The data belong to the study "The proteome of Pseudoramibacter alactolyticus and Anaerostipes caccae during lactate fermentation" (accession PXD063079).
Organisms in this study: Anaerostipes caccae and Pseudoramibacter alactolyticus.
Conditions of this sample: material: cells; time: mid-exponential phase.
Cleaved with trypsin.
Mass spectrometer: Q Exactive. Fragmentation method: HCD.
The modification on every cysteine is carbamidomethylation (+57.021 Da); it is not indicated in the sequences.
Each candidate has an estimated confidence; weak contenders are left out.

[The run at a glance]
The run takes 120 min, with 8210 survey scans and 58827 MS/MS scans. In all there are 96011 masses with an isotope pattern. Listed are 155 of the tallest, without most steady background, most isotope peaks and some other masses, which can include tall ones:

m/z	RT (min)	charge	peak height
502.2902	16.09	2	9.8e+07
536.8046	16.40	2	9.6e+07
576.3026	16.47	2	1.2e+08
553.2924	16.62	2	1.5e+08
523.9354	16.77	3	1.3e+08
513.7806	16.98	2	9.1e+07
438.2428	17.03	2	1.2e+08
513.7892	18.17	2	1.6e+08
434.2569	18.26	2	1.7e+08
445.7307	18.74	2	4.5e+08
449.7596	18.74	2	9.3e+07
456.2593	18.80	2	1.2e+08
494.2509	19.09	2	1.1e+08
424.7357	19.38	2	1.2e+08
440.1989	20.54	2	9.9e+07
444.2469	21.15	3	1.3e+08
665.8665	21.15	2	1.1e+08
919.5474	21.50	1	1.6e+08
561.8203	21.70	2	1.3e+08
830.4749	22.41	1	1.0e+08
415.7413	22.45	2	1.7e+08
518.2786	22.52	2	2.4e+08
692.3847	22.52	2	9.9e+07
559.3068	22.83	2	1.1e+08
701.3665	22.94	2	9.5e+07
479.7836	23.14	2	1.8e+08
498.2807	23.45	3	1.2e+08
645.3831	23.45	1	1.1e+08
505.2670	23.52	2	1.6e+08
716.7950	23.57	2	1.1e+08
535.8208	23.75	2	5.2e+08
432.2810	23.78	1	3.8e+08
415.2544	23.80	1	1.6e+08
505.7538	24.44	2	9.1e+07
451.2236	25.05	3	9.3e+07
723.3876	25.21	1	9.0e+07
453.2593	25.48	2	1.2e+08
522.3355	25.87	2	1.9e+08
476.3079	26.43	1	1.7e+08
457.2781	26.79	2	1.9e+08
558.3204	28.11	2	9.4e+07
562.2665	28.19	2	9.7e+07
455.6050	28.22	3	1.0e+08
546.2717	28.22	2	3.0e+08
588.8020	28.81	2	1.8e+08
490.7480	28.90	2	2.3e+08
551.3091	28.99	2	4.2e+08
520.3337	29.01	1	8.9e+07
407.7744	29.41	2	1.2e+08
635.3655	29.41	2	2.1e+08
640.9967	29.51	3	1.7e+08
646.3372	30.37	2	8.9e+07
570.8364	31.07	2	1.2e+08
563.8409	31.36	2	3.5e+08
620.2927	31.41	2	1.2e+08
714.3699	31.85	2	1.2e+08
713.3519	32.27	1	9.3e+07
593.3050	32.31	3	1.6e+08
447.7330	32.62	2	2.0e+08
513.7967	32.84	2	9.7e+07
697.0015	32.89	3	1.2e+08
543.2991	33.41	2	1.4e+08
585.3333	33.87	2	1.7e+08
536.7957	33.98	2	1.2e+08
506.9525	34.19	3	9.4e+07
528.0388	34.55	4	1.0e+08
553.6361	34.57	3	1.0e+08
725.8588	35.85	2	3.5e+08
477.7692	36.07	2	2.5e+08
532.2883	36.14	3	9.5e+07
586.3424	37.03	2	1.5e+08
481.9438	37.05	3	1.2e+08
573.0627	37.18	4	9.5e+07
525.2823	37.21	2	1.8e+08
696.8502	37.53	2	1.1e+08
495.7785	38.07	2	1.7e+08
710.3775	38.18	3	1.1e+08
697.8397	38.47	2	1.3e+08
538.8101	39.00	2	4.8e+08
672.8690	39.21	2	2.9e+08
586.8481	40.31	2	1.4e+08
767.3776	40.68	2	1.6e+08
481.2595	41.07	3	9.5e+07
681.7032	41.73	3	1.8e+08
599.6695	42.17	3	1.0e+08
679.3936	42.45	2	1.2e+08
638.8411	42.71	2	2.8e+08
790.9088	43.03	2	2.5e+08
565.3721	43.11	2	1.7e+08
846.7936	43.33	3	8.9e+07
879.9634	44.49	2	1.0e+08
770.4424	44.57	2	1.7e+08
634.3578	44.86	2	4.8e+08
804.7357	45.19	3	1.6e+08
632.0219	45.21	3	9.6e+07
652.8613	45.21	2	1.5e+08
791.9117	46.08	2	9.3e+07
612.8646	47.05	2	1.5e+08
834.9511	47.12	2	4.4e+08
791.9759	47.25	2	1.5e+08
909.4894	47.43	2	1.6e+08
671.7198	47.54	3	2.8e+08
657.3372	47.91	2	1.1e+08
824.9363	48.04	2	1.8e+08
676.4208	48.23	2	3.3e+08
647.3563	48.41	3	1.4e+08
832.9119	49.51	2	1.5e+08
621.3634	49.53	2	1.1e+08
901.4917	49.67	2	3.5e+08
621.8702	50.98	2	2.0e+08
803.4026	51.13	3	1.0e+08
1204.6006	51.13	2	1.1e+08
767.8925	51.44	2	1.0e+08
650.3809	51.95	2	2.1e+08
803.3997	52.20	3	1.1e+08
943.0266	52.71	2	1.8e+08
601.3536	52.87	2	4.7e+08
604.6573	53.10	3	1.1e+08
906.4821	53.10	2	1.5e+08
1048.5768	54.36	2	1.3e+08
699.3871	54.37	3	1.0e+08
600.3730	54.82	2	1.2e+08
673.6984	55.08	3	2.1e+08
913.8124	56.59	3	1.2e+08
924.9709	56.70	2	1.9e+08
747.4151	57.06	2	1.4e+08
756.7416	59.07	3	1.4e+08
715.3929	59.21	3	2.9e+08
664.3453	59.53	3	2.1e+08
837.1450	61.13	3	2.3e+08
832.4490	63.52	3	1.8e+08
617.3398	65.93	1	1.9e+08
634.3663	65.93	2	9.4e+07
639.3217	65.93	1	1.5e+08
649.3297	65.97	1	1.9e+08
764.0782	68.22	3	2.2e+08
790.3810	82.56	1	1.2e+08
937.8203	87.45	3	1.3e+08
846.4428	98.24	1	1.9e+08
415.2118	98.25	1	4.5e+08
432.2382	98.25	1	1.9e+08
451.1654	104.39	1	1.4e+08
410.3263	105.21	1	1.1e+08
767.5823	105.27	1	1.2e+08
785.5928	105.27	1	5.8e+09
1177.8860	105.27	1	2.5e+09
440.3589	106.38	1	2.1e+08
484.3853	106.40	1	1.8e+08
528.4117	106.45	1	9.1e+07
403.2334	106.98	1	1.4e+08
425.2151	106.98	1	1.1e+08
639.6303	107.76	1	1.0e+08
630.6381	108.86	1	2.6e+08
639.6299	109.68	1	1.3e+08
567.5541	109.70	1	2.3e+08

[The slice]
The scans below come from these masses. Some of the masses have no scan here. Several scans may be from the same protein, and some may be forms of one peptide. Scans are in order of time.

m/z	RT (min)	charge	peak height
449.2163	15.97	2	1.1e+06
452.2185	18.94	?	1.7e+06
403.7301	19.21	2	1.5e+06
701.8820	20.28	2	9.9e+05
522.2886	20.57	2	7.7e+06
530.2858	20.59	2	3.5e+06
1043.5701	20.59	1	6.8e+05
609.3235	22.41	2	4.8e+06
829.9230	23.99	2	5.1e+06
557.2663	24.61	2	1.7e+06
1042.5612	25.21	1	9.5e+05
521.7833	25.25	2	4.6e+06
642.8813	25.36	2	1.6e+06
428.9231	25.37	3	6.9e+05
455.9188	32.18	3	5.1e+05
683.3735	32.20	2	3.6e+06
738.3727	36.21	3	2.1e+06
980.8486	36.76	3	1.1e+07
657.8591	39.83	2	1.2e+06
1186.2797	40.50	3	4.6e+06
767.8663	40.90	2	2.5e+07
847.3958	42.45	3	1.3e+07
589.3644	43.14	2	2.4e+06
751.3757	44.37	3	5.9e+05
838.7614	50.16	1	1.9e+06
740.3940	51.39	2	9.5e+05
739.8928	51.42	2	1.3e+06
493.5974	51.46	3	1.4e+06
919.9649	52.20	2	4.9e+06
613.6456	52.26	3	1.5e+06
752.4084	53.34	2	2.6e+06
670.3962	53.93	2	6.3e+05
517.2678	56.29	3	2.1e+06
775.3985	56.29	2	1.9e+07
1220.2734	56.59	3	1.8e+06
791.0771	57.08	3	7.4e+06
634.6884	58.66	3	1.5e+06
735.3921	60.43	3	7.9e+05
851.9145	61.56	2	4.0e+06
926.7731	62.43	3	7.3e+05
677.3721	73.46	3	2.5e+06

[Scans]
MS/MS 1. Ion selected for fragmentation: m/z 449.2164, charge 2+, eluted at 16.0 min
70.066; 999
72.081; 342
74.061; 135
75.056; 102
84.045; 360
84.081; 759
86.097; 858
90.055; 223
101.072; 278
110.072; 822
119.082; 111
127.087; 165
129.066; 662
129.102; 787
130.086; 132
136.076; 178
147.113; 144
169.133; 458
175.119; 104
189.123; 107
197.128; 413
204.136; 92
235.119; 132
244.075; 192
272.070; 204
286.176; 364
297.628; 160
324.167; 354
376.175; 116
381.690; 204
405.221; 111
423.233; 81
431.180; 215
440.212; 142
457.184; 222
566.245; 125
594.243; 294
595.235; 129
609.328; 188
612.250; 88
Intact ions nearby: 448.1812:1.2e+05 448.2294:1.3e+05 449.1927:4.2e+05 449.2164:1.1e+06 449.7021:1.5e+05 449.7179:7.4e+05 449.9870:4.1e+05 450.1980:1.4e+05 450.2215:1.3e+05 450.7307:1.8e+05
Peak assignments: 70.066 imm(P), 72.081 imm(V), 84.045 imm(Q-NH3), 90.055 y1, 101.072 a1, 110.072 imm(H), 169.133 int PV-CO, 189.123 y2, 197.128 int PV, 235.119 int HP, 272.070 b2-NH3, 286.176 y3, 297.628 b5-H2O²⁺, 324.167 int SVH, 376.175 y7-H2O²⁺, 405.221 y4-H2O, 423.233 y4, 440.212 prec-H2O²⁺, 457.184 b4-H2O, 594.243 b5-H2O, 595.235 b5-NH3, 609.328 y6, 612.250 b5
Plausible peptides:
1) QCSVHPVA: 99%
From: Large ribosomal subunit protein bL27 (rpmA, B0MCC6, Anaerostipes caccae)

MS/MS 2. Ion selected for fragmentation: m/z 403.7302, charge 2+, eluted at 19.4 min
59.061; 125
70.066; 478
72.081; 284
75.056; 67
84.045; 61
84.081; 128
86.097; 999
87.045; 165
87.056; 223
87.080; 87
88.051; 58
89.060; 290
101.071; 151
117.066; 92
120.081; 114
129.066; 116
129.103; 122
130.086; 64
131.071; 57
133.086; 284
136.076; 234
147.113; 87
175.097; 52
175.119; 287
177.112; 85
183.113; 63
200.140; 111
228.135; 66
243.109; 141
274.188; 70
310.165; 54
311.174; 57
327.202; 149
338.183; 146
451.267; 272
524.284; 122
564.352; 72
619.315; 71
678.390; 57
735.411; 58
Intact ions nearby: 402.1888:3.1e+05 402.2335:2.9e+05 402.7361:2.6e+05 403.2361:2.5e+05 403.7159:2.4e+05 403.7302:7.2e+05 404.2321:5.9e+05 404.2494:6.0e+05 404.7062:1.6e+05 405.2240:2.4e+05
Peak assignments: 86.097 imm(L/I), 87.056 imm(N), 101.071 a2, 129.066 b2, 136.076 imm(Y), 175.119 y1, 200.140 int NI-CO, 228.135 int NI, 243.109 b3, 338.183 y2, 451.267 y3, 564.352 y4, 678.390 y5, 735.411 y6
Plausible peptides:
1) AGNILYR: 99%
From: Large ribosomal subunit protein bL27 (rpmA, B0MCC6, Anaerostipes caccae)

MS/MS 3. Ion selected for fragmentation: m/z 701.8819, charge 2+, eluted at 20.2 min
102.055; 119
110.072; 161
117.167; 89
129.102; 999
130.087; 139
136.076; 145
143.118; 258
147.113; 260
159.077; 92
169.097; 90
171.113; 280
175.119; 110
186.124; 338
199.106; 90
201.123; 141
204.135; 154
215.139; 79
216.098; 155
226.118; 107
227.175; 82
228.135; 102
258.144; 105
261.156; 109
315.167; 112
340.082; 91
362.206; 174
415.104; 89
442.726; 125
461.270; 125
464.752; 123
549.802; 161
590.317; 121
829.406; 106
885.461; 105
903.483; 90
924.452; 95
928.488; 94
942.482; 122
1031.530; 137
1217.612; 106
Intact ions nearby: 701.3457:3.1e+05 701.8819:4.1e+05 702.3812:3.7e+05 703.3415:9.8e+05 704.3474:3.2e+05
Peak assignments: 102.055 imm(E), 129.102 y1-H2O, 130.087 y1-NH3, 147.113 y1, 169.097 b2-NH3, 186.124 b2, 261.156 y2, 315.167 b6²⁺, 362.206 y3, 461.270 y4, 590.317 y5, 885.461 y8-H2O, 903.483 y8, 942.482 b9, 1031.530 y9
Plausible peptides:
1) GKSVQEALEVTNK: 99%
From: Fe-S iron-sulfur cluster assembly protein, NifU family (nifU, B0MA18, Anaerostipes caccae)

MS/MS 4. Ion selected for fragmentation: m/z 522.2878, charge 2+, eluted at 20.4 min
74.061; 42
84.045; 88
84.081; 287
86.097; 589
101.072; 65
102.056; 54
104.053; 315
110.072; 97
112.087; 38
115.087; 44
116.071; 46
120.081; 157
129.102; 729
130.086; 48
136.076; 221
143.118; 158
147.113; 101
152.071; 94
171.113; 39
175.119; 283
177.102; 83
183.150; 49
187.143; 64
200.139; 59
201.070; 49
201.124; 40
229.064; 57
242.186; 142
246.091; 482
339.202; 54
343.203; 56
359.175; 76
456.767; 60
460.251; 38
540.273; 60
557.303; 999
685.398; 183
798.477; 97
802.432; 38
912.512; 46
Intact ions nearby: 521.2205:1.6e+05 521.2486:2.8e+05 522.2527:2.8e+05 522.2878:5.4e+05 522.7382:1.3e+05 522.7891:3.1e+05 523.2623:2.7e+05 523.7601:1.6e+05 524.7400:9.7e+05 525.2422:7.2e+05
Peak assignments: 84.081 imm(K-NH3), 86.097 imm(L/I), 104.053 imm(M), 112.087 imm(R-NH3), 143.118 int LG-CO, 171.113 int LG, 175.119 y1, 229.064 b2-NH3, 242.186 int LK, 246.091 b2, 343.203 y6²⁺, 359.175 b3, 456.767 y8²⁺, 460.251 y4, 540.273 y5-NH3, 557.303 y5, 685.398 y6, 798.477 y7
Plausible peptides:
1) MNLKPLGDR: 99%
From: Co-chaperonin GroES (groS, B0MGN9, Anaerostipes caccae)

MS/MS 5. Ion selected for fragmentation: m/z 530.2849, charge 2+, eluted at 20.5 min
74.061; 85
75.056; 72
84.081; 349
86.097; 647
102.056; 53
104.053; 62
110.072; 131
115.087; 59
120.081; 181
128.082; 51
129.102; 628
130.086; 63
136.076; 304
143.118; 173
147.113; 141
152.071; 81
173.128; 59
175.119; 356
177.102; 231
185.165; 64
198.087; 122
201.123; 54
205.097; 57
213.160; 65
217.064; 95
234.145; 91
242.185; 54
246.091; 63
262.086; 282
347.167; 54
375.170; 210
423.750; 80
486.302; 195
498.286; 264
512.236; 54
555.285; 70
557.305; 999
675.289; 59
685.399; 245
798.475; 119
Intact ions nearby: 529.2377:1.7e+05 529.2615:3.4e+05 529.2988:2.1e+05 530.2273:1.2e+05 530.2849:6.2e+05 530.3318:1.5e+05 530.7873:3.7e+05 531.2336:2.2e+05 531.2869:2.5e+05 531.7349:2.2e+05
Against scan 4, the neutral mass is about 15.99 Da heavier. The peaks in common include that scan's y1, y5, y6 and y7. Shifted by that mass: scan 4's b2 to 262.086, b3 to 375.170.
Peak assignments: 84.081 imm(K-NH3), 86.097 imm(L/I), 104.053 imm(M), 175.119 y1, 198.087 b2-CH4SO, 242.185 int LK, 262.086 b2, 347.167 y3, 375.170 b3, 498.286 prec-CH4SO²⁺, 557.305 y5, 685.399 y6, 798.475 y7
Plausible peptides:
1) M[+15.9949]NLKPLGDR: 99%
From: Co-chaperonin GroES (groS, B0MGN9, Anaerostipes caccae)

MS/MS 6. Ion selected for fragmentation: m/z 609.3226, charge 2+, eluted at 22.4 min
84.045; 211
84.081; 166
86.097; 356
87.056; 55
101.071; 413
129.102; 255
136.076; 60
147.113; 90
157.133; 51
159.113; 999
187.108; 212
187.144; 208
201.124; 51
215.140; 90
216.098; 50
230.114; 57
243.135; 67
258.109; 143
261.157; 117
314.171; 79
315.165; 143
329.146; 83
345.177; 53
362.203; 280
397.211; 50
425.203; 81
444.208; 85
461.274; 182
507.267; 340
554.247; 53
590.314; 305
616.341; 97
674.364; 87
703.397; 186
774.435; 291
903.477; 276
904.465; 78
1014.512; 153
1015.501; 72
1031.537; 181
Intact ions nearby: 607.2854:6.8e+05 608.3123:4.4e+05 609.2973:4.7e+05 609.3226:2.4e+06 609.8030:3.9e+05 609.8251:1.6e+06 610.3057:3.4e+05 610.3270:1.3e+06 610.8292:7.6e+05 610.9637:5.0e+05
Compared with scan 3, this peptide measures about 185.12 Da lighter. Shared peaks include that scan's y1, y2, y3, y4, y5, y8 and y9.
Peak assignments: 84.045 imm(E-H2O), 84.081 imm(K-NH3), 86.097 imm(L/I), 87.056 imm(N), 101.071 imm(Q), 129.102 y1-H2O, 147.113 y1, 159.113 a2, 187.108 b2, 201.124 int VT, 215.140 int LE-CO, 216.098 int TN, 230.114 int QE-CO, 243.135 int LE, 258.109 int QE, 261.157 y2, 314.171 int EAL, 315.165 b3, 329.146 int QEA, 345.177 y3-NH3, 362.203 y3, 444.208 b4, 461.274 y4, 507.267 y9-H2O²⁺, 590.314 y5, 703.397 y6, 774.435 y7, 903.477 y8, 1014.512 y9-NH3, 1031.537 y9
Plausible peptides:
1) SVQEALEVTNK: 99%
From: Fe-S iron-sulfur cluster assembly protein, NifU family (nifU, B0MA18, Anaerostipes caccae)

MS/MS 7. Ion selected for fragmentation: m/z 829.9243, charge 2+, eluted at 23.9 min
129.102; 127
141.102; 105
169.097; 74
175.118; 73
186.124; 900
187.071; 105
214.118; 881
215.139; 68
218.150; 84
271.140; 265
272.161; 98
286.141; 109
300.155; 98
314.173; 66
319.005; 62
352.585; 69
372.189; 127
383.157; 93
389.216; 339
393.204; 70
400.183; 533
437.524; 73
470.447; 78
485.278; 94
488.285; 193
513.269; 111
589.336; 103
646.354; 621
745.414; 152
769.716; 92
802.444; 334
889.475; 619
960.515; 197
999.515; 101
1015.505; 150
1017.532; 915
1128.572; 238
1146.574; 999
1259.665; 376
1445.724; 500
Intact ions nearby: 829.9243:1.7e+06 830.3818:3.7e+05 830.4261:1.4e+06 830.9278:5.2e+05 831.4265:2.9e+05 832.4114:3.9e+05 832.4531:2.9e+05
Peak assignments: 129.102 y1-H2O, 186.124 a2, 187.071 int GE, 214.118 b2, 218.150 y2, 271.140 b3, 286.141 int VGE, 300.155 int GEI, 372.189 y4-NH3, 383.157 b4-NH3, 389.216 y4, 400.183 b4, 488.285 y5, 513.269 b5, 589.336 y6, 646.354 y7, 745.414 y8, 802.444 y9, 889.475 y10, 960.515 y11, 999.515 y12-H2O, 1017.532 y12, 1128.572 y13-H2O, 1146.574 y13, 1259.665 y14, 1445.724 y16
Plausible peptides:
1) NVGEIEGASGVGTVGNAK: 99%
From: Fe-S iron-sulfur cluster assembly protein, NifU family (nifU, B0MA18, Anaerostipes caccae)

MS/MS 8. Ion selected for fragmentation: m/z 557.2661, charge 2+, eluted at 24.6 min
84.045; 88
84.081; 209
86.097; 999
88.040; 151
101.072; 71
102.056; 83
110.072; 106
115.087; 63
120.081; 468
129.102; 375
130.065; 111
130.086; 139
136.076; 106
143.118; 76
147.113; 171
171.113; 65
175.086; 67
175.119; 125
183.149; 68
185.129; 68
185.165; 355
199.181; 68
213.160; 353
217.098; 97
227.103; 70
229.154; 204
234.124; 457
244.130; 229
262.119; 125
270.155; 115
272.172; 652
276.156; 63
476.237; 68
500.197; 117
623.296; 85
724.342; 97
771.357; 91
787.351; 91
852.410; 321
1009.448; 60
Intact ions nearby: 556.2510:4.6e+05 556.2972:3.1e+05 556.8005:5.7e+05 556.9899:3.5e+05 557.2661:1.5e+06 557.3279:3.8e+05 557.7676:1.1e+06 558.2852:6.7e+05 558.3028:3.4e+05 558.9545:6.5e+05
Peak assignments: 84.045 imm(E-H2O), 84.081 imm(K-NH3), 102.056 imm(E), 120.081 imm(F), 129.102 y1-H2O, 130.086 y1-NH3, 147.113 y1, 234.124 a2, 262.119 b2, 276.156 y2, 476.237 y4, 623.296 y5, 724.342 y6, 852.410 y8
Plausible peptides:
1) NFGATFAEEK: 99%
From: CRISPR-associated protein, CT1132 family (ANACAC_00044, B0M917, Anaerostipes caccae)

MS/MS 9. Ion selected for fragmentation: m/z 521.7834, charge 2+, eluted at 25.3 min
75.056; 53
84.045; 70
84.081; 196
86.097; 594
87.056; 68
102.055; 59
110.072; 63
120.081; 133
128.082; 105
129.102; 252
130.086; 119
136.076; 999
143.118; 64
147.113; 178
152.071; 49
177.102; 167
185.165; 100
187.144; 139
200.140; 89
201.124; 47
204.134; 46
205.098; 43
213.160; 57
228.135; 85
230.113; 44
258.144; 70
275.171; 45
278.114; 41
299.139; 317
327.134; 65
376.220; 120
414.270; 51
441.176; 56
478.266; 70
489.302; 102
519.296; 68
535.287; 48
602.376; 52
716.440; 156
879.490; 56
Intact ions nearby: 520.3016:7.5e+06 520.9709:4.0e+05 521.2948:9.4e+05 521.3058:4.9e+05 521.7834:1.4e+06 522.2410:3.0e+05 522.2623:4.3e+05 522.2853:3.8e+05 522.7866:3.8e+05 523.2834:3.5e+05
Peak assignments: 84.045 imm(Q-NH3), 84.081 imm(K-NH3), 86.097 imm(L/I), 87.056 imm(N), 129.102 y1-H2O, 130.086 y1-NH3, 136.076 imm(Y), 147.113 y1, 200.140 int NI-CO, 228.135 int NI, 230.113 int TQ, 258.144 y2-NH3, 275.171 y2, 278.114 int YN, 299.139 a2, 327.134 b2, 376.220 y3, 441.176 b3, 489.302 y4, 879.490 y7
Plausible peptides:
1) YYNIITQK: 99%
From: CRISPR-associated protein, CT1132 family (ANACAC_00044, B0M917, Anaerostipes caccae)

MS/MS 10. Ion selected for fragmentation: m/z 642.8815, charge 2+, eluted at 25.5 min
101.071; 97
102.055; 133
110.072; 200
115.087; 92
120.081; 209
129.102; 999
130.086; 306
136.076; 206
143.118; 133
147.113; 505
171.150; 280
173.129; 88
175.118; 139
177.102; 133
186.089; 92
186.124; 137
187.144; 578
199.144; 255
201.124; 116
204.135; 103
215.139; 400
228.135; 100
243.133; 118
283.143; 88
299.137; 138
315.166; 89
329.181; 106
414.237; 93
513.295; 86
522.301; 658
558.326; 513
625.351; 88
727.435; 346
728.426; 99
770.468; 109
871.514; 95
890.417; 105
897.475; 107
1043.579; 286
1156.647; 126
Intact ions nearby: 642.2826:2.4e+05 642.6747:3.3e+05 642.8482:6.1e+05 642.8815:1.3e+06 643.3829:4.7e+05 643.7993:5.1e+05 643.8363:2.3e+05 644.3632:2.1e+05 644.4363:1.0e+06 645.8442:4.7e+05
Peak assignments: 102.055 imm(E), 129.102 y1-H2O, 130.086 y1-NH3, 147.113 y1, 186.124 b2, 299.137 int PNS, 315.166 b3, 414.237 b4, 558.326 y5, 727.435 b7, 770.468 y7, 871.514 y8, 1156.647 y11
Plausible peptides:
1) KGEVTLVPNSLK: 99%
From: CRISPR-associated protein, CT1132 family (ANACAC_00044, B0M917, Anaerostipes caccae)

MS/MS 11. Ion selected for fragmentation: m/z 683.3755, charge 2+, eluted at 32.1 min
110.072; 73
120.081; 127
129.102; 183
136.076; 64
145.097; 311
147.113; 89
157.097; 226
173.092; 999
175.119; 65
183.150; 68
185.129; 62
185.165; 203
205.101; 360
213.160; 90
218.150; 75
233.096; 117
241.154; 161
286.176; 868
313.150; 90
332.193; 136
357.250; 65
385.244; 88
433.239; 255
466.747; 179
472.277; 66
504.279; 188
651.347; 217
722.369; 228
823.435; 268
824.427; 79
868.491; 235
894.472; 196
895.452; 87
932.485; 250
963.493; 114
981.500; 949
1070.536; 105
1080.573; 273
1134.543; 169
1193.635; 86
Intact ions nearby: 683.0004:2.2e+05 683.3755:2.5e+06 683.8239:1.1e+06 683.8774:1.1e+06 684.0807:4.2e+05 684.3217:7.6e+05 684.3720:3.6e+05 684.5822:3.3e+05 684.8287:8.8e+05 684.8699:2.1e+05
Peak assignments: 120.081 imm(F), 129.102 y1-H2O, 145.097 a2, 147.113 y1, 173.092 b2, 185.129 int AL, 185.165 int LV-CO, 213.160 int LV, 218.150 y2, 286.176 b3, 332.193 y3, 357.250 a4, 385.244 b4, 433.239 y4, 472.277 b5, 504.279 y5, 651.347 y6, 823.435 y8, 894.472 y9, 963.493 y10-H2O, 981.500 y10, 1080.573 y11
Plausible peptides:
1) TALVSATAFATNAK: 99%
From: CRISPR-associated protein, CT1132 family (ANACAC_00044, B0M917, Anaerostipes caccae)

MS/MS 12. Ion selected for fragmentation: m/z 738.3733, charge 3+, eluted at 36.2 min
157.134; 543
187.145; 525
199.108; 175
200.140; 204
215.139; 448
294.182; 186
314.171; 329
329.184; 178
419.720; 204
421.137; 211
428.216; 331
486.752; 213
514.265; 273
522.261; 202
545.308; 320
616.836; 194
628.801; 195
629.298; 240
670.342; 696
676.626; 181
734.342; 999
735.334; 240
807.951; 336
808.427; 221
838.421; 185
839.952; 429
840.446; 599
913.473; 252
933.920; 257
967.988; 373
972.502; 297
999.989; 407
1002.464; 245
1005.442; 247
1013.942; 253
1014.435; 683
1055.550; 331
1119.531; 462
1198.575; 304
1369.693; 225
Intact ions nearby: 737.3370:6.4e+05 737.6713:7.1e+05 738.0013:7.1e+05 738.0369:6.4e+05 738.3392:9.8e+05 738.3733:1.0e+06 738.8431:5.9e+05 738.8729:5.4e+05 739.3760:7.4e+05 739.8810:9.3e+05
Peak assignments: none made
Plausible peptides: no peptide assigned

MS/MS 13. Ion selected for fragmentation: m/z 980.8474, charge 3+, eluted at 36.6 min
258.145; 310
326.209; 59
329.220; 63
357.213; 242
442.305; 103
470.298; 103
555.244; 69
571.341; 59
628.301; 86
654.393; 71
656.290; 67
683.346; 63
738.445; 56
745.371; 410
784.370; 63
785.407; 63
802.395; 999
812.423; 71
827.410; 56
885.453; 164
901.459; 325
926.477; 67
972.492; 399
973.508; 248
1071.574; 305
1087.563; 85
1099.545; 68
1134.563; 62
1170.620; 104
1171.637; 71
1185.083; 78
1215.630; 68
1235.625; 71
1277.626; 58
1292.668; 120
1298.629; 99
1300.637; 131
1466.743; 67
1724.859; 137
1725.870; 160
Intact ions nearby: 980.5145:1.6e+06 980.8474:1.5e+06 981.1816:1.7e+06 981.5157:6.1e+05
Peak assignments: 258.145 b3, 357.213 b4, 470.298 b5, 571.341 b6, 654.393 b7-H2O, 745.371 y7, 784.370 y8-H2O, 785.407 b15²⁺, 802.395 y8, 812.423 b16-NH3²⁺, 885.453 b17²⁺, 901.459 y9, 926.477 b18-NH3²⁺, 972.492 y10, 1071.574 y11, 1087.563 b11, 1134.563 y22²⁺, 1170.620 y12, 1185.083 y23²⁺, 1235.625 y24²⁺, 1724.859 y17, 1725.870 y17 13C
Plausible peptides:
1) SGIVLTTASQEKPQEAEVVAVGPGTDEVK via the M+1 peak: 99%
From: Co-chaperonin GroES (groS, B0MGN9, Anaerostipes caccae)

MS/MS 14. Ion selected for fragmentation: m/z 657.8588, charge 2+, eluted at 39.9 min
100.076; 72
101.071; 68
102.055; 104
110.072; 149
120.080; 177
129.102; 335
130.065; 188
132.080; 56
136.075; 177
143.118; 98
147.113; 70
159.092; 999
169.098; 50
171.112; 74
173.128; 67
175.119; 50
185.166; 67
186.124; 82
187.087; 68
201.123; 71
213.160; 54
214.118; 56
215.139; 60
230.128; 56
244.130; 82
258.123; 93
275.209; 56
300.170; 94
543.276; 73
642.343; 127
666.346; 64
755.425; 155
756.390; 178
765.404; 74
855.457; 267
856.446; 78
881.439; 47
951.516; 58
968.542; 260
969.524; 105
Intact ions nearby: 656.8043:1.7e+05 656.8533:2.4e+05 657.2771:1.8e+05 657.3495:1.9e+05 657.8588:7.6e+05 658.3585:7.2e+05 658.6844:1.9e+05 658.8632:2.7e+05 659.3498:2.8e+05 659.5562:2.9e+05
Peak assignments: 102.055 imm(E), 159.092 imm(W), 186.124 a2, 214.118 b2, 756.390 b7, 855.457 b8, 951.516 b9-NH3, 968.542 b9
Plausible peptides:
1) NVKEEGVVLWAA: 70%
From: Nucleotidyltransferase domain protein (ANACAC_02346, B0MF11, Anaerostipes caccae), if the peptide is right

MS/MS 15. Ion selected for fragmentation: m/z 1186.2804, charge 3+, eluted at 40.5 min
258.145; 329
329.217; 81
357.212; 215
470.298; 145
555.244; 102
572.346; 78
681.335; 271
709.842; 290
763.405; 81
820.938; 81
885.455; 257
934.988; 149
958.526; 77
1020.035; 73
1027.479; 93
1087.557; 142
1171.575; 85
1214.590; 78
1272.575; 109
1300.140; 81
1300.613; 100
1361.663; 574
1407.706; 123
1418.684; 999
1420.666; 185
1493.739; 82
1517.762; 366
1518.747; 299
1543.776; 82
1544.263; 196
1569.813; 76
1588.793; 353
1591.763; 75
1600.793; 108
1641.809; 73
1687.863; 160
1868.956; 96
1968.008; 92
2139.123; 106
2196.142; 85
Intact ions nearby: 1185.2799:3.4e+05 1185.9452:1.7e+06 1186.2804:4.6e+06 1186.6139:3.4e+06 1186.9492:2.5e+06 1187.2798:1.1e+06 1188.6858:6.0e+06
Peak assignments: 258.145 b3, 329.217 a4, 357.212 b4, 470.298 b5, 555.244 int PQEAE, 681.335 y12²⁺, 709.842 y13²⁺, 763.405 y6, 820.938 b16²⁺, 885.455 b17²⁺, 934.988 b18²⁺, 958.526 b10, 1020.035 b20²⁺, 1087.557 b11, 1361.663 y12, 1418.684 y13, 1517.762 y14, 1543.776 y29²⁺, 1569.813 b15, 1588.793 y15, 1591.763 y30-NH3²⁺, 1687.863 y16, 1868.956 b18, 1968.008 b19
Plausible peptides:
1) SGIVLTTASQEKPQEAEVVAVGPGTDEVKMEVEK via the M+1 peak: 85%
2) SGIVLTTASQEKPQ[+0.9840]EAEVVAVGPGTDEVKMEVEK: 5%
Deamidation and a 13C precursor both add about 1 Da.
From: Co-chaperonin GroES (groS, B0MGN9, Anaerostipes caccae)

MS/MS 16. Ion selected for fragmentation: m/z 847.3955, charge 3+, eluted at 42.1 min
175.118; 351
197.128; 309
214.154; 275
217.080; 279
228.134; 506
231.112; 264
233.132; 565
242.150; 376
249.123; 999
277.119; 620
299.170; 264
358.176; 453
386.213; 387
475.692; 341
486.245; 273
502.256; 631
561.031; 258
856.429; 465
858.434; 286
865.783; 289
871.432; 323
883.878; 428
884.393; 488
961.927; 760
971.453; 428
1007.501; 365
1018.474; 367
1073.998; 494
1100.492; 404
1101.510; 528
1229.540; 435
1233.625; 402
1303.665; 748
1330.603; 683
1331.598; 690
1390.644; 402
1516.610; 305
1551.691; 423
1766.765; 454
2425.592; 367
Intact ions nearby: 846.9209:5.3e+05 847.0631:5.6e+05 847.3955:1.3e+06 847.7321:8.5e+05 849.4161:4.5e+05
Peak assignments: 175.118 y1, 214.154 int QL-CO, 217.080 int TD, 228.134 int VQ, 242.150 int QL, 249.123 a2, 277.119 b2, 299.170 int QLG, 358.176 b3-H2O, 856.429 y6, 883.878 y14²⁺, 961.927 y16²⁺, 971.453 y7, 1018.474 y17²⁺, 1073.998 y18-NH3²⁺, 1100.492 y8, 1229.540 y9, 1330.603 y10, 1331.598 y10 13C, 1551.691 b14-NH3, 1766.765 y14
Plausible peptides:
1) EFVQLGVTDGYTEEDYENFKR via the M+1 peak: 99%
From: CRISPR-associated protein, CT1132 family (ANACAC_00044, B0M917, Anaerostipes caccae)

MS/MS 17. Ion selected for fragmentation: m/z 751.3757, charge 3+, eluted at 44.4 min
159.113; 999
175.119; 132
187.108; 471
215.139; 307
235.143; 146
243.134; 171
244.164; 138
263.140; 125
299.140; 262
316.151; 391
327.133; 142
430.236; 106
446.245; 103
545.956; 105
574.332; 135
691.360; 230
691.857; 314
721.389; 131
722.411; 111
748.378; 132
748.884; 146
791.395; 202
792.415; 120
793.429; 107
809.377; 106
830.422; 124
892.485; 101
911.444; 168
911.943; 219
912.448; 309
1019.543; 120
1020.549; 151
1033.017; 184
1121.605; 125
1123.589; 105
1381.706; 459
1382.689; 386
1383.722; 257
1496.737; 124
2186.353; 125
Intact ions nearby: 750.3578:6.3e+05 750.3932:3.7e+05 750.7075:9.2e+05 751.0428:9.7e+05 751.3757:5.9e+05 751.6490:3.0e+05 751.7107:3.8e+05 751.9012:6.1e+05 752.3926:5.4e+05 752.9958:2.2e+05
Peak assignments: 159.113 a2, 187.108 b2, 215.139 int EI-CO, 243.134 int EI, 299.140 int YY-CO, 316.151 b3, 327.133 int YY, 691.360 y11²⁺, 691.857 y11²⁺ 13C, 748.378 y12²⁺, 748.884 y12²⁺ 13C, 791.395 y6, 911.444 y14²⁺, 911.943 y14²⁺ 13C, 912.448 y14²⁺ 13C2, 1020.549 y8, 1121.605 y9, 1381.706 y11
Plausible peptides:
1) SVEIYYNPYTTKLECEIK via the M+2 peak: 90%
From: CRISPR-associated protein, CT1132 family (ANACAC_00044, B0M917, Anaerostipes caccae)

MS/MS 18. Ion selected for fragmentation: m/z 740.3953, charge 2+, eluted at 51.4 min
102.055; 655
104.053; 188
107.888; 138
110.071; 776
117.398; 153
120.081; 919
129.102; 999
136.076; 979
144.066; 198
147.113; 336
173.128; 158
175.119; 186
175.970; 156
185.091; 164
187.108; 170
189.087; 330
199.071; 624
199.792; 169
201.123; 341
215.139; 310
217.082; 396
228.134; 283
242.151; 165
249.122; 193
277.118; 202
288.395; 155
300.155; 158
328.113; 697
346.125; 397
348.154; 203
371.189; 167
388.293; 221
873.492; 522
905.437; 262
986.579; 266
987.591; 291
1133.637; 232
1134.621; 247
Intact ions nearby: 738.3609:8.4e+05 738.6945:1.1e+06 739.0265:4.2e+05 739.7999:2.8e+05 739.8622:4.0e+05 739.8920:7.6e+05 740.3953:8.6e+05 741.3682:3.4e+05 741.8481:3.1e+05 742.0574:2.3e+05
Peak assignments: 102.055 imm(E), 120.081 imm(F), 129.102 y1-H2O, 147.113 y1, 189.087 a2, 199.071 b2-H2O, 217.082 b2, 249.122 int EF-CO, 277.118 int EF, 300.155 int LDA, 328.113 b3-H2O, 346.125 b3, 388.293 y3, 873.492 y8, 905.437 b8, 986.579 y9, 987.591 y9 13C, 1133.637 y10
Plausible peptides:
1) DTEFLDALADKIK via the M+1 peak: 99%
From: CRISPR-associated protein, CT1132 family (ANACAC_00044, B0M917, Anaerostipes caccae)

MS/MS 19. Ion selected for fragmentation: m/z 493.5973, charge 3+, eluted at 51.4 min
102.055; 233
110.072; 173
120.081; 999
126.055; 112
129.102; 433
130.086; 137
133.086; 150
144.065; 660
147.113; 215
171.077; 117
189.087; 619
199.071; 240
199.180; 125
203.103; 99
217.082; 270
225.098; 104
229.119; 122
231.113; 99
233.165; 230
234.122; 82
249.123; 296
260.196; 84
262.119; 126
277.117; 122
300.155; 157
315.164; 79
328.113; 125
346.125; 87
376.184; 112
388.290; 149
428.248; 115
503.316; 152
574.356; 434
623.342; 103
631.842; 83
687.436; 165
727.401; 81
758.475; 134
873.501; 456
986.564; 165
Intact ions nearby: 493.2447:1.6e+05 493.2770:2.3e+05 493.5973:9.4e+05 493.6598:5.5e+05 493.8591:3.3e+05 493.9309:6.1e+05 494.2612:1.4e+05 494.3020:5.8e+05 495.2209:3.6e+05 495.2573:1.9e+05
Peak assignments: 102.055 imm(E), 120.081 imm(F), 129.102 y1-H2O, 130.086 y1-NH3, 147.113 y1, 189.087 a2, 199.071 b2-H2O, 217.082 b2, 229.119 int LD, 249.123 int EF-CO, 260.196 y2, 277.117 int EF, 300.155 int LDA, 315.164 int ADK, 328.113 b3-H2O, 346.125 b3, 376.184 int FLD, 388.290 y3, 428.248 y8-H2O²⁺, 503.316 y4, 574.356 y5, 623.342 y11-NH3²⁺, 631.842 y11²⁺, 687.436 y6, 758.475 y7, 873.501 y8
Plausible peptides:
1) DTEFLDALADKIK: 99%
From: CRISPR-associated protein, CT1132 family (ANACAC_00044, B0M917, Anaerostipes caccae)

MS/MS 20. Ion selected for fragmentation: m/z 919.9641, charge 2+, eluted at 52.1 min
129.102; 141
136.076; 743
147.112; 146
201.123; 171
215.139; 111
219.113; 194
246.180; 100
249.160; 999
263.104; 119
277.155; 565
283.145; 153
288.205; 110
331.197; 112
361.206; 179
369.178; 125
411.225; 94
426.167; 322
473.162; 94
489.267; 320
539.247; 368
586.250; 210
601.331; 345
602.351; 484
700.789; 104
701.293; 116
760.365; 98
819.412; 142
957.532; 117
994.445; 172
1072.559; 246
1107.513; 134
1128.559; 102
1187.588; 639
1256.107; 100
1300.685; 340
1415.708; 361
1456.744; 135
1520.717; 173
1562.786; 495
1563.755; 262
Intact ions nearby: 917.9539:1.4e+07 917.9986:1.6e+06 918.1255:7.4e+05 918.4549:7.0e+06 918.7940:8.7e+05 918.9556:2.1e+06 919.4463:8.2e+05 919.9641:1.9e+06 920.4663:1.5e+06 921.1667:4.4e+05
Peak assignments: 129.102 y1-H2O, 136.076 imm(Y), 147.112 y1, 246.180 y2, 249.160 a2, 263.104 int FD, 277.155 b2, 361.206 y3, 426.167 int YFD, 473.162 int DDNQ, 489.267 y4, 539.247 b4, 602.351 y5, 957.532 y8, 1072.559 y9, 1187.588 y10, 1300.685 y11, 1415.708 y12, 1562.786 y13
Plausible peptides:
1) IYFDIDDNQIIQDVK: 99%
From: Fe-S iron-sulfur cluster assembly protein, NifU family (nifU, B0MA18, Anaerostipes caccae)

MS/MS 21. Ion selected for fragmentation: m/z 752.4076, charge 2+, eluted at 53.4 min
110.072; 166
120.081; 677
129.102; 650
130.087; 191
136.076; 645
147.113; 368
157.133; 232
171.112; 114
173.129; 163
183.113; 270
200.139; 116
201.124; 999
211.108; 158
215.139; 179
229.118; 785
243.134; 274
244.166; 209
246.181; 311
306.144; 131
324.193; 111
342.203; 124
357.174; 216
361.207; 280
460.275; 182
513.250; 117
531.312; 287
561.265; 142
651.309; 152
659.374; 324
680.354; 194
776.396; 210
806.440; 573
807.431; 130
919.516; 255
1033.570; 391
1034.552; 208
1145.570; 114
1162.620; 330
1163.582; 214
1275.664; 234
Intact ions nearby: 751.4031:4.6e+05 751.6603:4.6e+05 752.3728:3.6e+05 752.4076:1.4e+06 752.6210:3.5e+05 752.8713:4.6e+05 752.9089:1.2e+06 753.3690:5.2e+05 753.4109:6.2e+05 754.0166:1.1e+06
Peak assignments: 120.081 imm(F), 129.102 y1-H2O, 130.087 y1-NH3, 147.113 y1, 171.112 int AV, 201.124 a2, 211.108 b2-H2O, 215.139 int IE-CO, 229.118 b2, 243.134 int IE, 246.181 y2, 324.193 b3-H2O, 342.203 b3, 357.174 int IEN, 361.207 y3, 460.275 y4, 531.312 y5, 659.374 y6, 680.354 b6-H2O, 806.440 y7, 919.516 y8, 1033.570 y9, 1145.570 y10-NH3, 1162.620 y10
Plausible peptides:
1) EVIENLFQAVDVK: 99%
From: CRISPR-associated protein, CT1132 family (ANACAC_00044, B0M917, Anaerostipes caccae)

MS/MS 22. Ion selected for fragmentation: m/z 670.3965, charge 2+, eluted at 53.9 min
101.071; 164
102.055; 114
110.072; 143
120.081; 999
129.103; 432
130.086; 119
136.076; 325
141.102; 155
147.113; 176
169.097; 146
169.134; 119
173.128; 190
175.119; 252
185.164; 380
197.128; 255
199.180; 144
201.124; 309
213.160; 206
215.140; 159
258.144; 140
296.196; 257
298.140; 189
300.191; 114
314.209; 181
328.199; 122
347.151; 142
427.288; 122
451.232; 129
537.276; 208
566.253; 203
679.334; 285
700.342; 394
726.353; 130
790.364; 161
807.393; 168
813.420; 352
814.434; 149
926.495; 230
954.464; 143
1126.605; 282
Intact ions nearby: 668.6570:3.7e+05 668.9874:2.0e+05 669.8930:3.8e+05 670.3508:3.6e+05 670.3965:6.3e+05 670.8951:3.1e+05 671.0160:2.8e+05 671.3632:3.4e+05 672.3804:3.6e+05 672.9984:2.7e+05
Peak assignments: 120.081 imm(F), 136.076 imm(Y), 173.128 int SI-CO, 175.119 y1, 185.164 a2, 201.124 int SI, 213.160 b2, 296.196 int SIL-H2O, 300.191 b3, 314.209 int SIL, 427.288 int SILL, 537.276 y5, 700.342 y6, 813.420 y7, 926.495 y8, 1126.605 y10
Plausible peptides:
1) LVSILLYGSFAR via the M+1 peak: 99%
From: Nucleotidyltransferase domain protein (ANACAC_02346, B0MF11, Anaerostipes caccae)

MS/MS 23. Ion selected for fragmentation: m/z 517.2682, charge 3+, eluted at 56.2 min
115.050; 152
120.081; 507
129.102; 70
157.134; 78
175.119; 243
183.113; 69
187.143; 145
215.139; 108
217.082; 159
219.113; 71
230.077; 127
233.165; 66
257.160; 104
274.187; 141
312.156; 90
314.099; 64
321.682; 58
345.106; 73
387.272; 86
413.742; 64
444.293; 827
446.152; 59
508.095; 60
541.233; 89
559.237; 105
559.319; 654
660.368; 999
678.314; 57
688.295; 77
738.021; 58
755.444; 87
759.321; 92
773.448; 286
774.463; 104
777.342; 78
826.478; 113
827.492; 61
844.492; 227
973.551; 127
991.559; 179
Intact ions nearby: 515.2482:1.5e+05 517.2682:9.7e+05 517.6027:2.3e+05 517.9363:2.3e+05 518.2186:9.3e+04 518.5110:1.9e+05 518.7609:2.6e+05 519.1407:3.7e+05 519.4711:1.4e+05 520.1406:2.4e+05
Peak assignments: 115.050 b2, 120.081 imm(F), 175.119 y1, 187.143 int TL-CO, 215.139 int TL, 217.082 int DT, 219.113 int FA, 230.077 b3, 257.160 y2-NH3, 274.187 y2, 321.682 y6-H2O²⁺, 345.106 b4, 387.272 y3, 413.742 y8-H2O²⁺, 444.293 y4, 446.152 b5, 559.237 b6, 559.319 y5, 660.368 y6, 688.295 b7-H2O, 755.444 y7-H2O, 773.448 y7, 777.342 b8, 826.478 y8-H2O, 844.492 y8, 973.551 y9-H2O, 991.559 y9
Plausible peptides:
1) GGDDTLFALTDGIVR: 99%
From: Large ribosomal subunit protein bL27 (rpmA, B0MCC6, Anaerostipes caccae)

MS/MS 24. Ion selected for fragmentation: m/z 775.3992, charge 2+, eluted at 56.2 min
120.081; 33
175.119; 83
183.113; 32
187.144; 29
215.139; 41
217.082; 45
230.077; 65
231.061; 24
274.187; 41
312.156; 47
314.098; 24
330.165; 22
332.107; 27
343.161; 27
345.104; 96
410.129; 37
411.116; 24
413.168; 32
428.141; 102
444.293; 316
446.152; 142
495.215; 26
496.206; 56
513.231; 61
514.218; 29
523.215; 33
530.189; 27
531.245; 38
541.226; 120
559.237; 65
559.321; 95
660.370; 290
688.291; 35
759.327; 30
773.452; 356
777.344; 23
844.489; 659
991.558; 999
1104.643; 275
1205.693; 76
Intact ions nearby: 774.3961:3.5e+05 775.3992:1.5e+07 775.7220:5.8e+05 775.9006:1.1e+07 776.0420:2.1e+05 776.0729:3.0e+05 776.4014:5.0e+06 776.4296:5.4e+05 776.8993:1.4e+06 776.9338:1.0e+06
The same neutral mass as scan 23, at another charge and at about the same time. Recurring here: scan 23's y1, y2, y4, y5, y6, y7, y8 and y9.
Peak assignments: 120.081 imm(F), 175.119 y1, 187.144 int TL-CO, 215.139 int TL, 217.082 int DT, 230.077 b3, 231.061 int DD, 274.187 y2, 312.156 int DTL-H2O, 314.098 int DDT-H2O, 330.165 int DTL, 332.107 int DDT, 345.104 b4, 428.141 b5-H2O, 444.293 y4, 446.152 b5, 531.245 a6, 541.226 b6-H2O, 559.237 b6, 559.321 y5, 660.370 y6, 688.291 b7-H2O, 759.327 b8-H2O, 773.452 y7, 777.344 b8, 844.489 y8, 991.558 y9, 1104.643 y10, 1205.693 y11
Plausible peptides:
1) GGDDTLFALTDGIVR: 99%
From: Large ribosomal subunit protein bL27 (rpmA, B0MCC6, Anaerostipes caccae)

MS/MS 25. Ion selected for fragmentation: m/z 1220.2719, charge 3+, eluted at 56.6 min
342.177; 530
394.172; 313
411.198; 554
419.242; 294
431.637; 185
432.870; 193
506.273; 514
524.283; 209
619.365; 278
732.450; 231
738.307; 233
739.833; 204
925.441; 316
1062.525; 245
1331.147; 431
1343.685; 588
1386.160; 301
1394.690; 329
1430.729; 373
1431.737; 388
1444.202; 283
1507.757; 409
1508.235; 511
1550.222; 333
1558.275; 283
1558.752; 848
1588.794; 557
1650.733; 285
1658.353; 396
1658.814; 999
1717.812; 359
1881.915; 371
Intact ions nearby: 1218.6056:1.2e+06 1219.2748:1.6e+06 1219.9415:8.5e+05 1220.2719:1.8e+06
Peak assignments: 342.177 b3, 411.198 b4-H2O, 419.242 y3, 506.273 y4, 524.283 b5-H2O, 619.365 y5, 732.450 y6, 1062.525 y18²⁺, 1343.685 y11, 1386.160 y24-NH3²⁺, 1394.690 y24²⁺, 1430.729 y12, 1431.737 y12 13C, 1444.202 y25²⁺, 1508.235 y27²⁺, 1550.222 y28-NH3²⁺, 1558.752 y28²⁺, 1588.794 y14, 1658.814 y30²⁺, 1717.812 y15
Plausible peptides:
1) NNISITGAVQFGQGFN[+0.9840]KYEGTSPEEQQILSPFR via the M+1 peak: 75%
2) NNISITGAVQ[+0.9840]FGQGFNKYEGTSPEEQQILSPFR via the M+1 peak: 5%
3) NNISITGAVQFGQ[+0.9840]GFNKYEGTSPEEQQILSPFR via the M+1 peak: 5%
From: CRISPR-associated protein, CT1132 family (ANACAC_00044, B0M917, Anaerostipes caccae)

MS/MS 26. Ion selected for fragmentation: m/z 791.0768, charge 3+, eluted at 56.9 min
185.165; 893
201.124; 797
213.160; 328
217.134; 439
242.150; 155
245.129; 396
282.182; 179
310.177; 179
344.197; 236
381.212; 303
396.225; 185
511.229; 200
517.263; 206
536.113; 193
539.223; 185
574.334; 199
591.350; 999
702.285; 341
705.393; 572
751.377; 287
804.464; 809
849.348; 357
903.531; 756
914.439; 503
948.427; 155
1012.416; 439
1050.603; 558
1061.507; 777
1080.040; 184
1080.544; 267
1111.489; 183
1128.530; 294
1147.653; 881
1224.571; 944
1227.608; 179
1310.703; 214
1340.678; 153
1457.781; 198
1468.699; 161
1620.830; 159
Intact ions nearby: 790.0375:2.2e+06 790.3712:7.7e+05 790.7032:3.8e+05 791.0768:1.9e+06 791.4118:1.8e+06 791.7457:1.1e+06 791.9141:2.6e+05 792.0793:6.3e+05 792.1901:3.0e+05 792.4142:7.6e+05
Peak assignments: 185.165 a2, 213.160 b2, 217.134 int PF-CO, 245.129 int PF, 282.182 b3-H2O, 310.177 y2, 344.197 int PFV, 381.212 y3, 396.225 b4-H2O, 574.334 y10²⁺, 591.350 y5, 705.393 y6, 751.377 b7, 804.464 y7, 903.531 y8, 914.439 b8, 1050.603 y9, 1061.507 b9, 1080.040 y18²⁺, 1080.544 y18²⁺ 13C, 1147.653 y10, 1224.571 b10, 1310.703 y11, 1457.781 y12, 1468.699 b12, 1620.830 y13
Plausible peptides:
1) IVSNEAHYFYPFVVNPLAYK: 99%
From: CRISPR-associated protein, CT1132 family (ANACAC_00044, B0M917, Anaerostipes caccae)

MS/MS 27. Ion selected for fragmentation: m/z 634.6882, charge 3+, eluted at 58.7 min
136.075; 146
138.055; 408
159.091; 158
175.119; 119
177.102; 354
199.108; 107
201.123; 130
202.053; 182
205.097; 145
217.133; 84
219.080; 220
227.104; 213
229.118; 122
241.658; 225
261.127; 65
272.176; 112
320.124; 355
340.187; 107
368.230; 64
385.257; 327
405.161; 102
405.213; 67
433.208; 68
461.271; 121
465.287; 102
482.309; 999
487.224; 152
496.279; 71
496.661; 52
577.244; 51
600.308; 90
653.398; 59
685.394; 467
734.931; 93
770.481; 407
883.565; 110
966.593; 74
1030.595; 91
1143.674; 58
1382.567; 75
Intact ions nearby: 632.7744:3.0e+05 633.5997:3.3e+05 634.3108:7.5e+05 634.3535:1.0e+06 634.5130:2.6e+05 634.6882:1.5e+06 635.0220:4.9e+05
Peak assignments: none made
Plausible peptides: unknown
Part of the spectrum fits: GFDIVPEIM[+15.9949]IPLVGEKK [z=3] - 205.097 b2, 320.124 b3, 433.208 b4, 461.271 y4, 770.481 y7, 883.565 y8, 1030.595 y9, 1143.674 y10

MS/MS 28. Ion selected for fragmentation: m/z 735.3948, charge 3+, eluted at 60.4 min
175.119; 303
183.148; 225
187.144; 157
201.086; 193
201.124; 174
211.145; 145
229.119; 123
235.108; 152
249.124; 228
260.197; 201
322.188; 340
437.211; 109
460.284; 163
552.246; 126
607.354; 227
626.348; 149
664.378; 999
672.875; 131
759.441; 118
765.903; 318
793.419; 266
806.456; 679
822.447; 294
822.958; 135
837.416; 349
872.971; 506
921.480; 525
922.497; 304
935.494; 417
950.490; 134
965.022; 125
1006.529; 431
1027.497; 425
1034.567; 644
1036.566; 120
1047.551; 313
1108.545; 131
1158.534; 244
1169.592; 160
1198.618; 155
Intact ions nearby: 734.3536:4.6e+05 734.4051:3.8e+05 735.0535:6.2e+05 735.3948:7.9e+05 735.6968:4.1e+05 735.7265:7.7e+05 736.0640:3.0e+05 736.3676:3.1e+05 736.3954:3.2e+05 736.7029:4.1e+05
Peak assignments: 175.119 y1, 201.086 int AE, 201.124 b2, 229.119 int DI, 235.108 int YA, 460.284 y4, 607.354 y5, 664.378 y6, 793.419 b8, 806.456 y8, 921.480 b9, 935.494 y9, 1006.529 y10, 1034.567 b10, 1169.592 y11
Plausible peptides:
1) LSDIGHAVQLYAEAAGFSVVR via the M+1 peak: 99%
From: Methionine aminopeptidase (map, E6MHK4, Pseudoramibacter alactolyticus)

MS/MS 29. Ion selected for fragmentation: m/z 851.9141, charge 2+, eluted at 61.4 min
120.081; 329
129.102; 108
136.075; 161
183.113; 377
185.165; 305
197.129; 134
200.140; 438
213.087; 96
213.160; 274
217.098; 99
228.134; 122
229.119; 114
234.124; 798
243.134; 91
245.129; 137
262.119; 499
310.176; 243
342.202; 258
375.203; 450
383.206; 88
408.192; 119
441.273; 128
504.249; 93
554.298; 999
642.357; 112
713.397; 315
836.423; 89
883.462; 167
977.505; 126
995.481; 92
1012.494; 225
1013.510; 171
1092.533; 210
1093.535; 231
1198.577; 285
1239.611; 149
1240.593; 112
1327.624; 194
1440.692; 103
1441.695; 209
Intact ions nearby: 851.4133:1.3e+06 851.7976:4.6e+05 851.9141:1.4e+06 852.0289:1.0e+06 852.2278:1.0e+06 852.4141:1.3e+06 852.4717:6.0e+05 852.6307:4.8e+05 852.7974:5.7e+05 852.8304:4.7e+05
Peak assignments: 120.081 imm(F), 129.102 y1-H2O, 136.075 imm(Y), 234.124 a2, 243.134 int LE, 245.129 int PF, 262.119 b2, 310.176 y2, 375.203 b3, 408.192 int PFY, 504.249 b4, 554.298 y4, 883.462 y7, 995.481 y8-NH3, 1012.494 y8, 1198.577 y9, 1327.624 y10, 1440.692 y11, 1441.695 y11 13C
Plausible peptides:
1) NFLEWEDTLPFYK via the M+1 peak: 99%
From: Nucleotidyltransferase domain protein (ANACAC_02346, B0MF11, Anaerostipes caccae)

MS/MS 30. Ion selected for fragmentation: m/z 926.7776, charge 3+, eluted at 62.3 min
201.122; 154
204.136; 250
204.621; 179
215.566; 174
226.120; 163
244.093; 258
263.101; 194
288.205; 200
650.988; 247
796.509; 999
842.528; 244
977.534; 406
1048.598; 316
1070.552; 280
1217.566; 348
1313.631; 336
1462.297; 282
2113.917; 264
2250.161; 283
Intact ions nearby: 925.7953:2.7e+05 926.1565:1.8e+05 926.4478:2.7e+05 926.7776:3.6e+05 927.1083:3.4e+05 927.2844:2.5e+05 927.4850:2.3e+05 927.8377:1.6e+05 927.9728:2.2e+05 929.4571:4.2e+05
Peak assignments: none made
Plausible peptides: none found

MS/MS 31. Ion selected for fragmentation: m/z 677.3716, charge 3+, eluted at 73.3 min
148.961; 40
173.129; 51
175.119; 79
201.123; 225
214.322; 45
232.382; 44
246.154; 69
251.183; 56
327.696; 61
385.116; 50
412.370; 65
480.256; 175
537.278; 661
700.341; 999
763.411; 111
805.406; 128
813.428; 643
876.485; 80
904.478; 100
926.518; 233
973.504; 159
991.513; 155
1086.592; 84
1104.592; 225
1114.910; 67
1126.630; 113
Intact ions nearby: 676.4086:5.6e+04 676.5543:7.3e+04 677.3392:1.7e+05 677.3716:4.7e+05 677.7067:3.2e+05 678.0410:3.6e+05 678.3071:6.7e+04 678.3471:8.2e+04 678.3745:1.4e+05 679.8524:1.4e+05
Peak assignments: 175.119 y1, 201.123 a2, 246.154 y2, 480.256 y4, 537.278 y5, 700.341 y6, 805.406 b7, 813.428 y7, 876.485 a8, 904.478 b8, 926.518 y8, 973.504 b9-H2O, 991.513 b9, 1086.592 b10-H2O, 1104.592 b10, 1126.630 y10
Plausible peptides:
1) DIYGDKLVSILLYGSFAR: 99%
From: Nucleotidyltransferase domain protein (ANACAC_02346, B0MF11, Anaerostipes caccae)

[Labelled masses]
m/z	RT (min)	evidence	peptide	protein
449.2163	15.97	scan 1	QCSVHPVA	rpmA
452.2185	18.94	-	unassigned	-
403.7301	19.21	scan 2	AGNILYR	rpmA
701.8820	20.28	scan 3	GKSVQEALEVTNK	nifU
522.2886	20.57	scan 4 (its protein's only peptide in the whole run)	MNLKPLGDR	groS (rests on one peptide)
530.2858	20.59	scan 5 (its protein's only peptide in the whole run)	M[+15.9949]NLKPLGDR	groS (rests on one peptide)
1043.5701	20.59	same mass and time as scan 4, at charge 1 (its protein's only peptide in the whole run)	MNLKPLGDR	groS (rests on one peptide)
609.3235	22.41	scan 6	SVQEALEVTNK	nifU
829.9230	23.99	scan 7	NVGEIEGASGVGTVGNAK	nifU
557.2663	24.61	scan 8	NFGATFAEEK	CRISPR-associated protein, CT1132 family (B0M917)
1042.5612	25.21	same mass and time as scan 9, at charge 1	YYNIITQK	CRISPR-associated protein, CT1132 family (B0M917)
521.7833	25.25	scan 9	YYNIITQK	CRISPR-associated protein, CT1132 family (B0M917)
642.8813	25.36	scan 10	KGEVTLVPNSLK	CRISPR-associated protein, CT1132 family (B0M917)
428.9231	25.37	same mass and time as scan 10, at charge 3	KGEVTLVPNSLK	CRISPR-associated protein, CT1132 family (B0M917)
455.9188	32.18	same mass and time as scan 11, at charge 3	TALVSATAFATNAK	CRISPR-associated protein, CT1132 family (B0M917)
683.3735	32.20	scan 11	TALVSATAFATNAK	CRISPR-associated protein, CT1132 family (B0M917)
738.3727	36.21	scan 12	unassigned	-
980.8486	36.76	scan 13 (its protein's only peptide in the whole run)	SGIVLTTASQEKPQEAEVVAVGPGTDEVK via the M+1 peak	groS (rests on one peptide)
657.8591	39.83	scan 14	NVKEEGVVLWAA (uncertain)	Nucleotidyltransferase domain protein (B0MF11), if the peptide is right
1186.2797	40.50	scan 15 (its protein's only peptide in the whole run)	SGIVLTTASQEKPQEAEVVAVGPGTDEVKMEVEK via the M+1 peak	groS (rests on one peptide)
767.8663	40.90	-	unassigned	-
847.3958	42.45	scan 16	EFVQLGVTDGYTEEDYENFKR via the M+1 peak	CRISPR-associated protein, CT1132 family (B0M917)
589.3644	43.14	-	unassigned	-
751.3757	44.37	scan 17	SVEIYYNPYTTKLECEIK via the M+2 peak	CRISPR-associated protein, CT1132 family (B0M917)
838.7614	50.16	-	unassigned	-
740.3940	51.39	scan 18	DTEFLDALADKIK via the M+1 peak	CRISPR-associated protein, CT1132 family (B0M917)
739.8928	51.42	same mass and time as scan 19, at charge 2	DTEFLDALADKIK	CRISPR-associated protein, CT1132 family (B0M917)
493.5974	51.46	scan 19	DTEFLDALADKIK	CRISPR-associated protein, CT1132 family (B0M917)
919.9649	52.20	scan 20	IYFDIDDNQIIQDVK	nifU
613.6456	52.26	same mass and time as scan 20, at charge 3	IYFDIDDNQIIQDVK	nifU
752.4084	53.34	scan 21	EVIENLFQAVDVK	CRISPR-associated protein, CT1132 family (B0M917)
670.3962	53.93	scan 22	LVSILLYGSFAR via the M+1 peak	Nucleotidyltransferase domain protein (B0MF11)
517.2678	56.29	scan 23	GGDDTLFALTDGIVR	rpmA
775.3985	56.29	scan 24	GGDDTLFALTDGIVR	rpmA
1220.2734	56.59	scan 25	NNISITGAVQFGQGFN[+0.9840]KYEGTSPEEQQILSPFR via the M+1 peak (uncertain)	CRISPR-associated protein, CT1132 family (B0M917)
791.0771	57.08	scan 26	IVSNEAHYFYPFVVNPLAYK	CRISPR-associated protein, CT1132 family (B0M917)
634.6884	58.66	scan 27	unassigned	-
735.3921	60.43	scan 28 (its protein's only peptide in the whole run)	LSDIGHAVQLYAEAAGFSVVR via the M+1 peak	map (rests on one peptide)
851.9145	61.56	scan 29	NFLEWEDTLPFYK via the M+1 peak	Nucleotidyltransferase domain protein (B0MF11)
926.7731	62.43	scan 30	unassigned	-
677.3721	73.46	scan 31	DIYGDKLVSILLYGSFAR	Nucleotidyltransferase domain protein (B0MF11)

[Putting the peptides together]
- Scans 1, 2, 23 and 24: 3 peptides of Large ribosomal subunit protein bL27 (rpmA, B0MCC6, Anaerostipes caccae). These scans cover residues 41-47, 62-76 and 86-93 of its 93 residues.
- Scans 3, 6, 7 and 20: 4 peptides of Fe-S iron-sulfur cluster assembly protein, NifU family (nifU, B0MA18, Anaerostipes caccae). These scans cover residues 15-32, 39-53 and 75-87 of its 145 residues.
- Scans 4, 5, 13 and 15: 3 peptides of Co-chaperonin GroES (groS, B0MGN9, Anaerostipes caccae). These scans cover residues 1-9 and 23-56 of its 90 residues.
- Scans 8, 9, 10, 11, 16, 17, 18, 19, 21, 25 and 26: 10 peptides of CRISPR-associated protein, CT1132 family (ANACAC_00044, B0M917, Anaerostipes caccae). These scans cover residues 69-80, 100-155, 175-229, 270-300 and 304-311 of its 313 residues.
- Scans 22, 29 and 31: 3 peptides of Nucleotidyltransferase domain protein (ANACAC_02346, B0MF11, Anaerostipes caccae). These scans cover residues 17-34 and 85-97 of its 109 residues. Scan 14 may belong here too.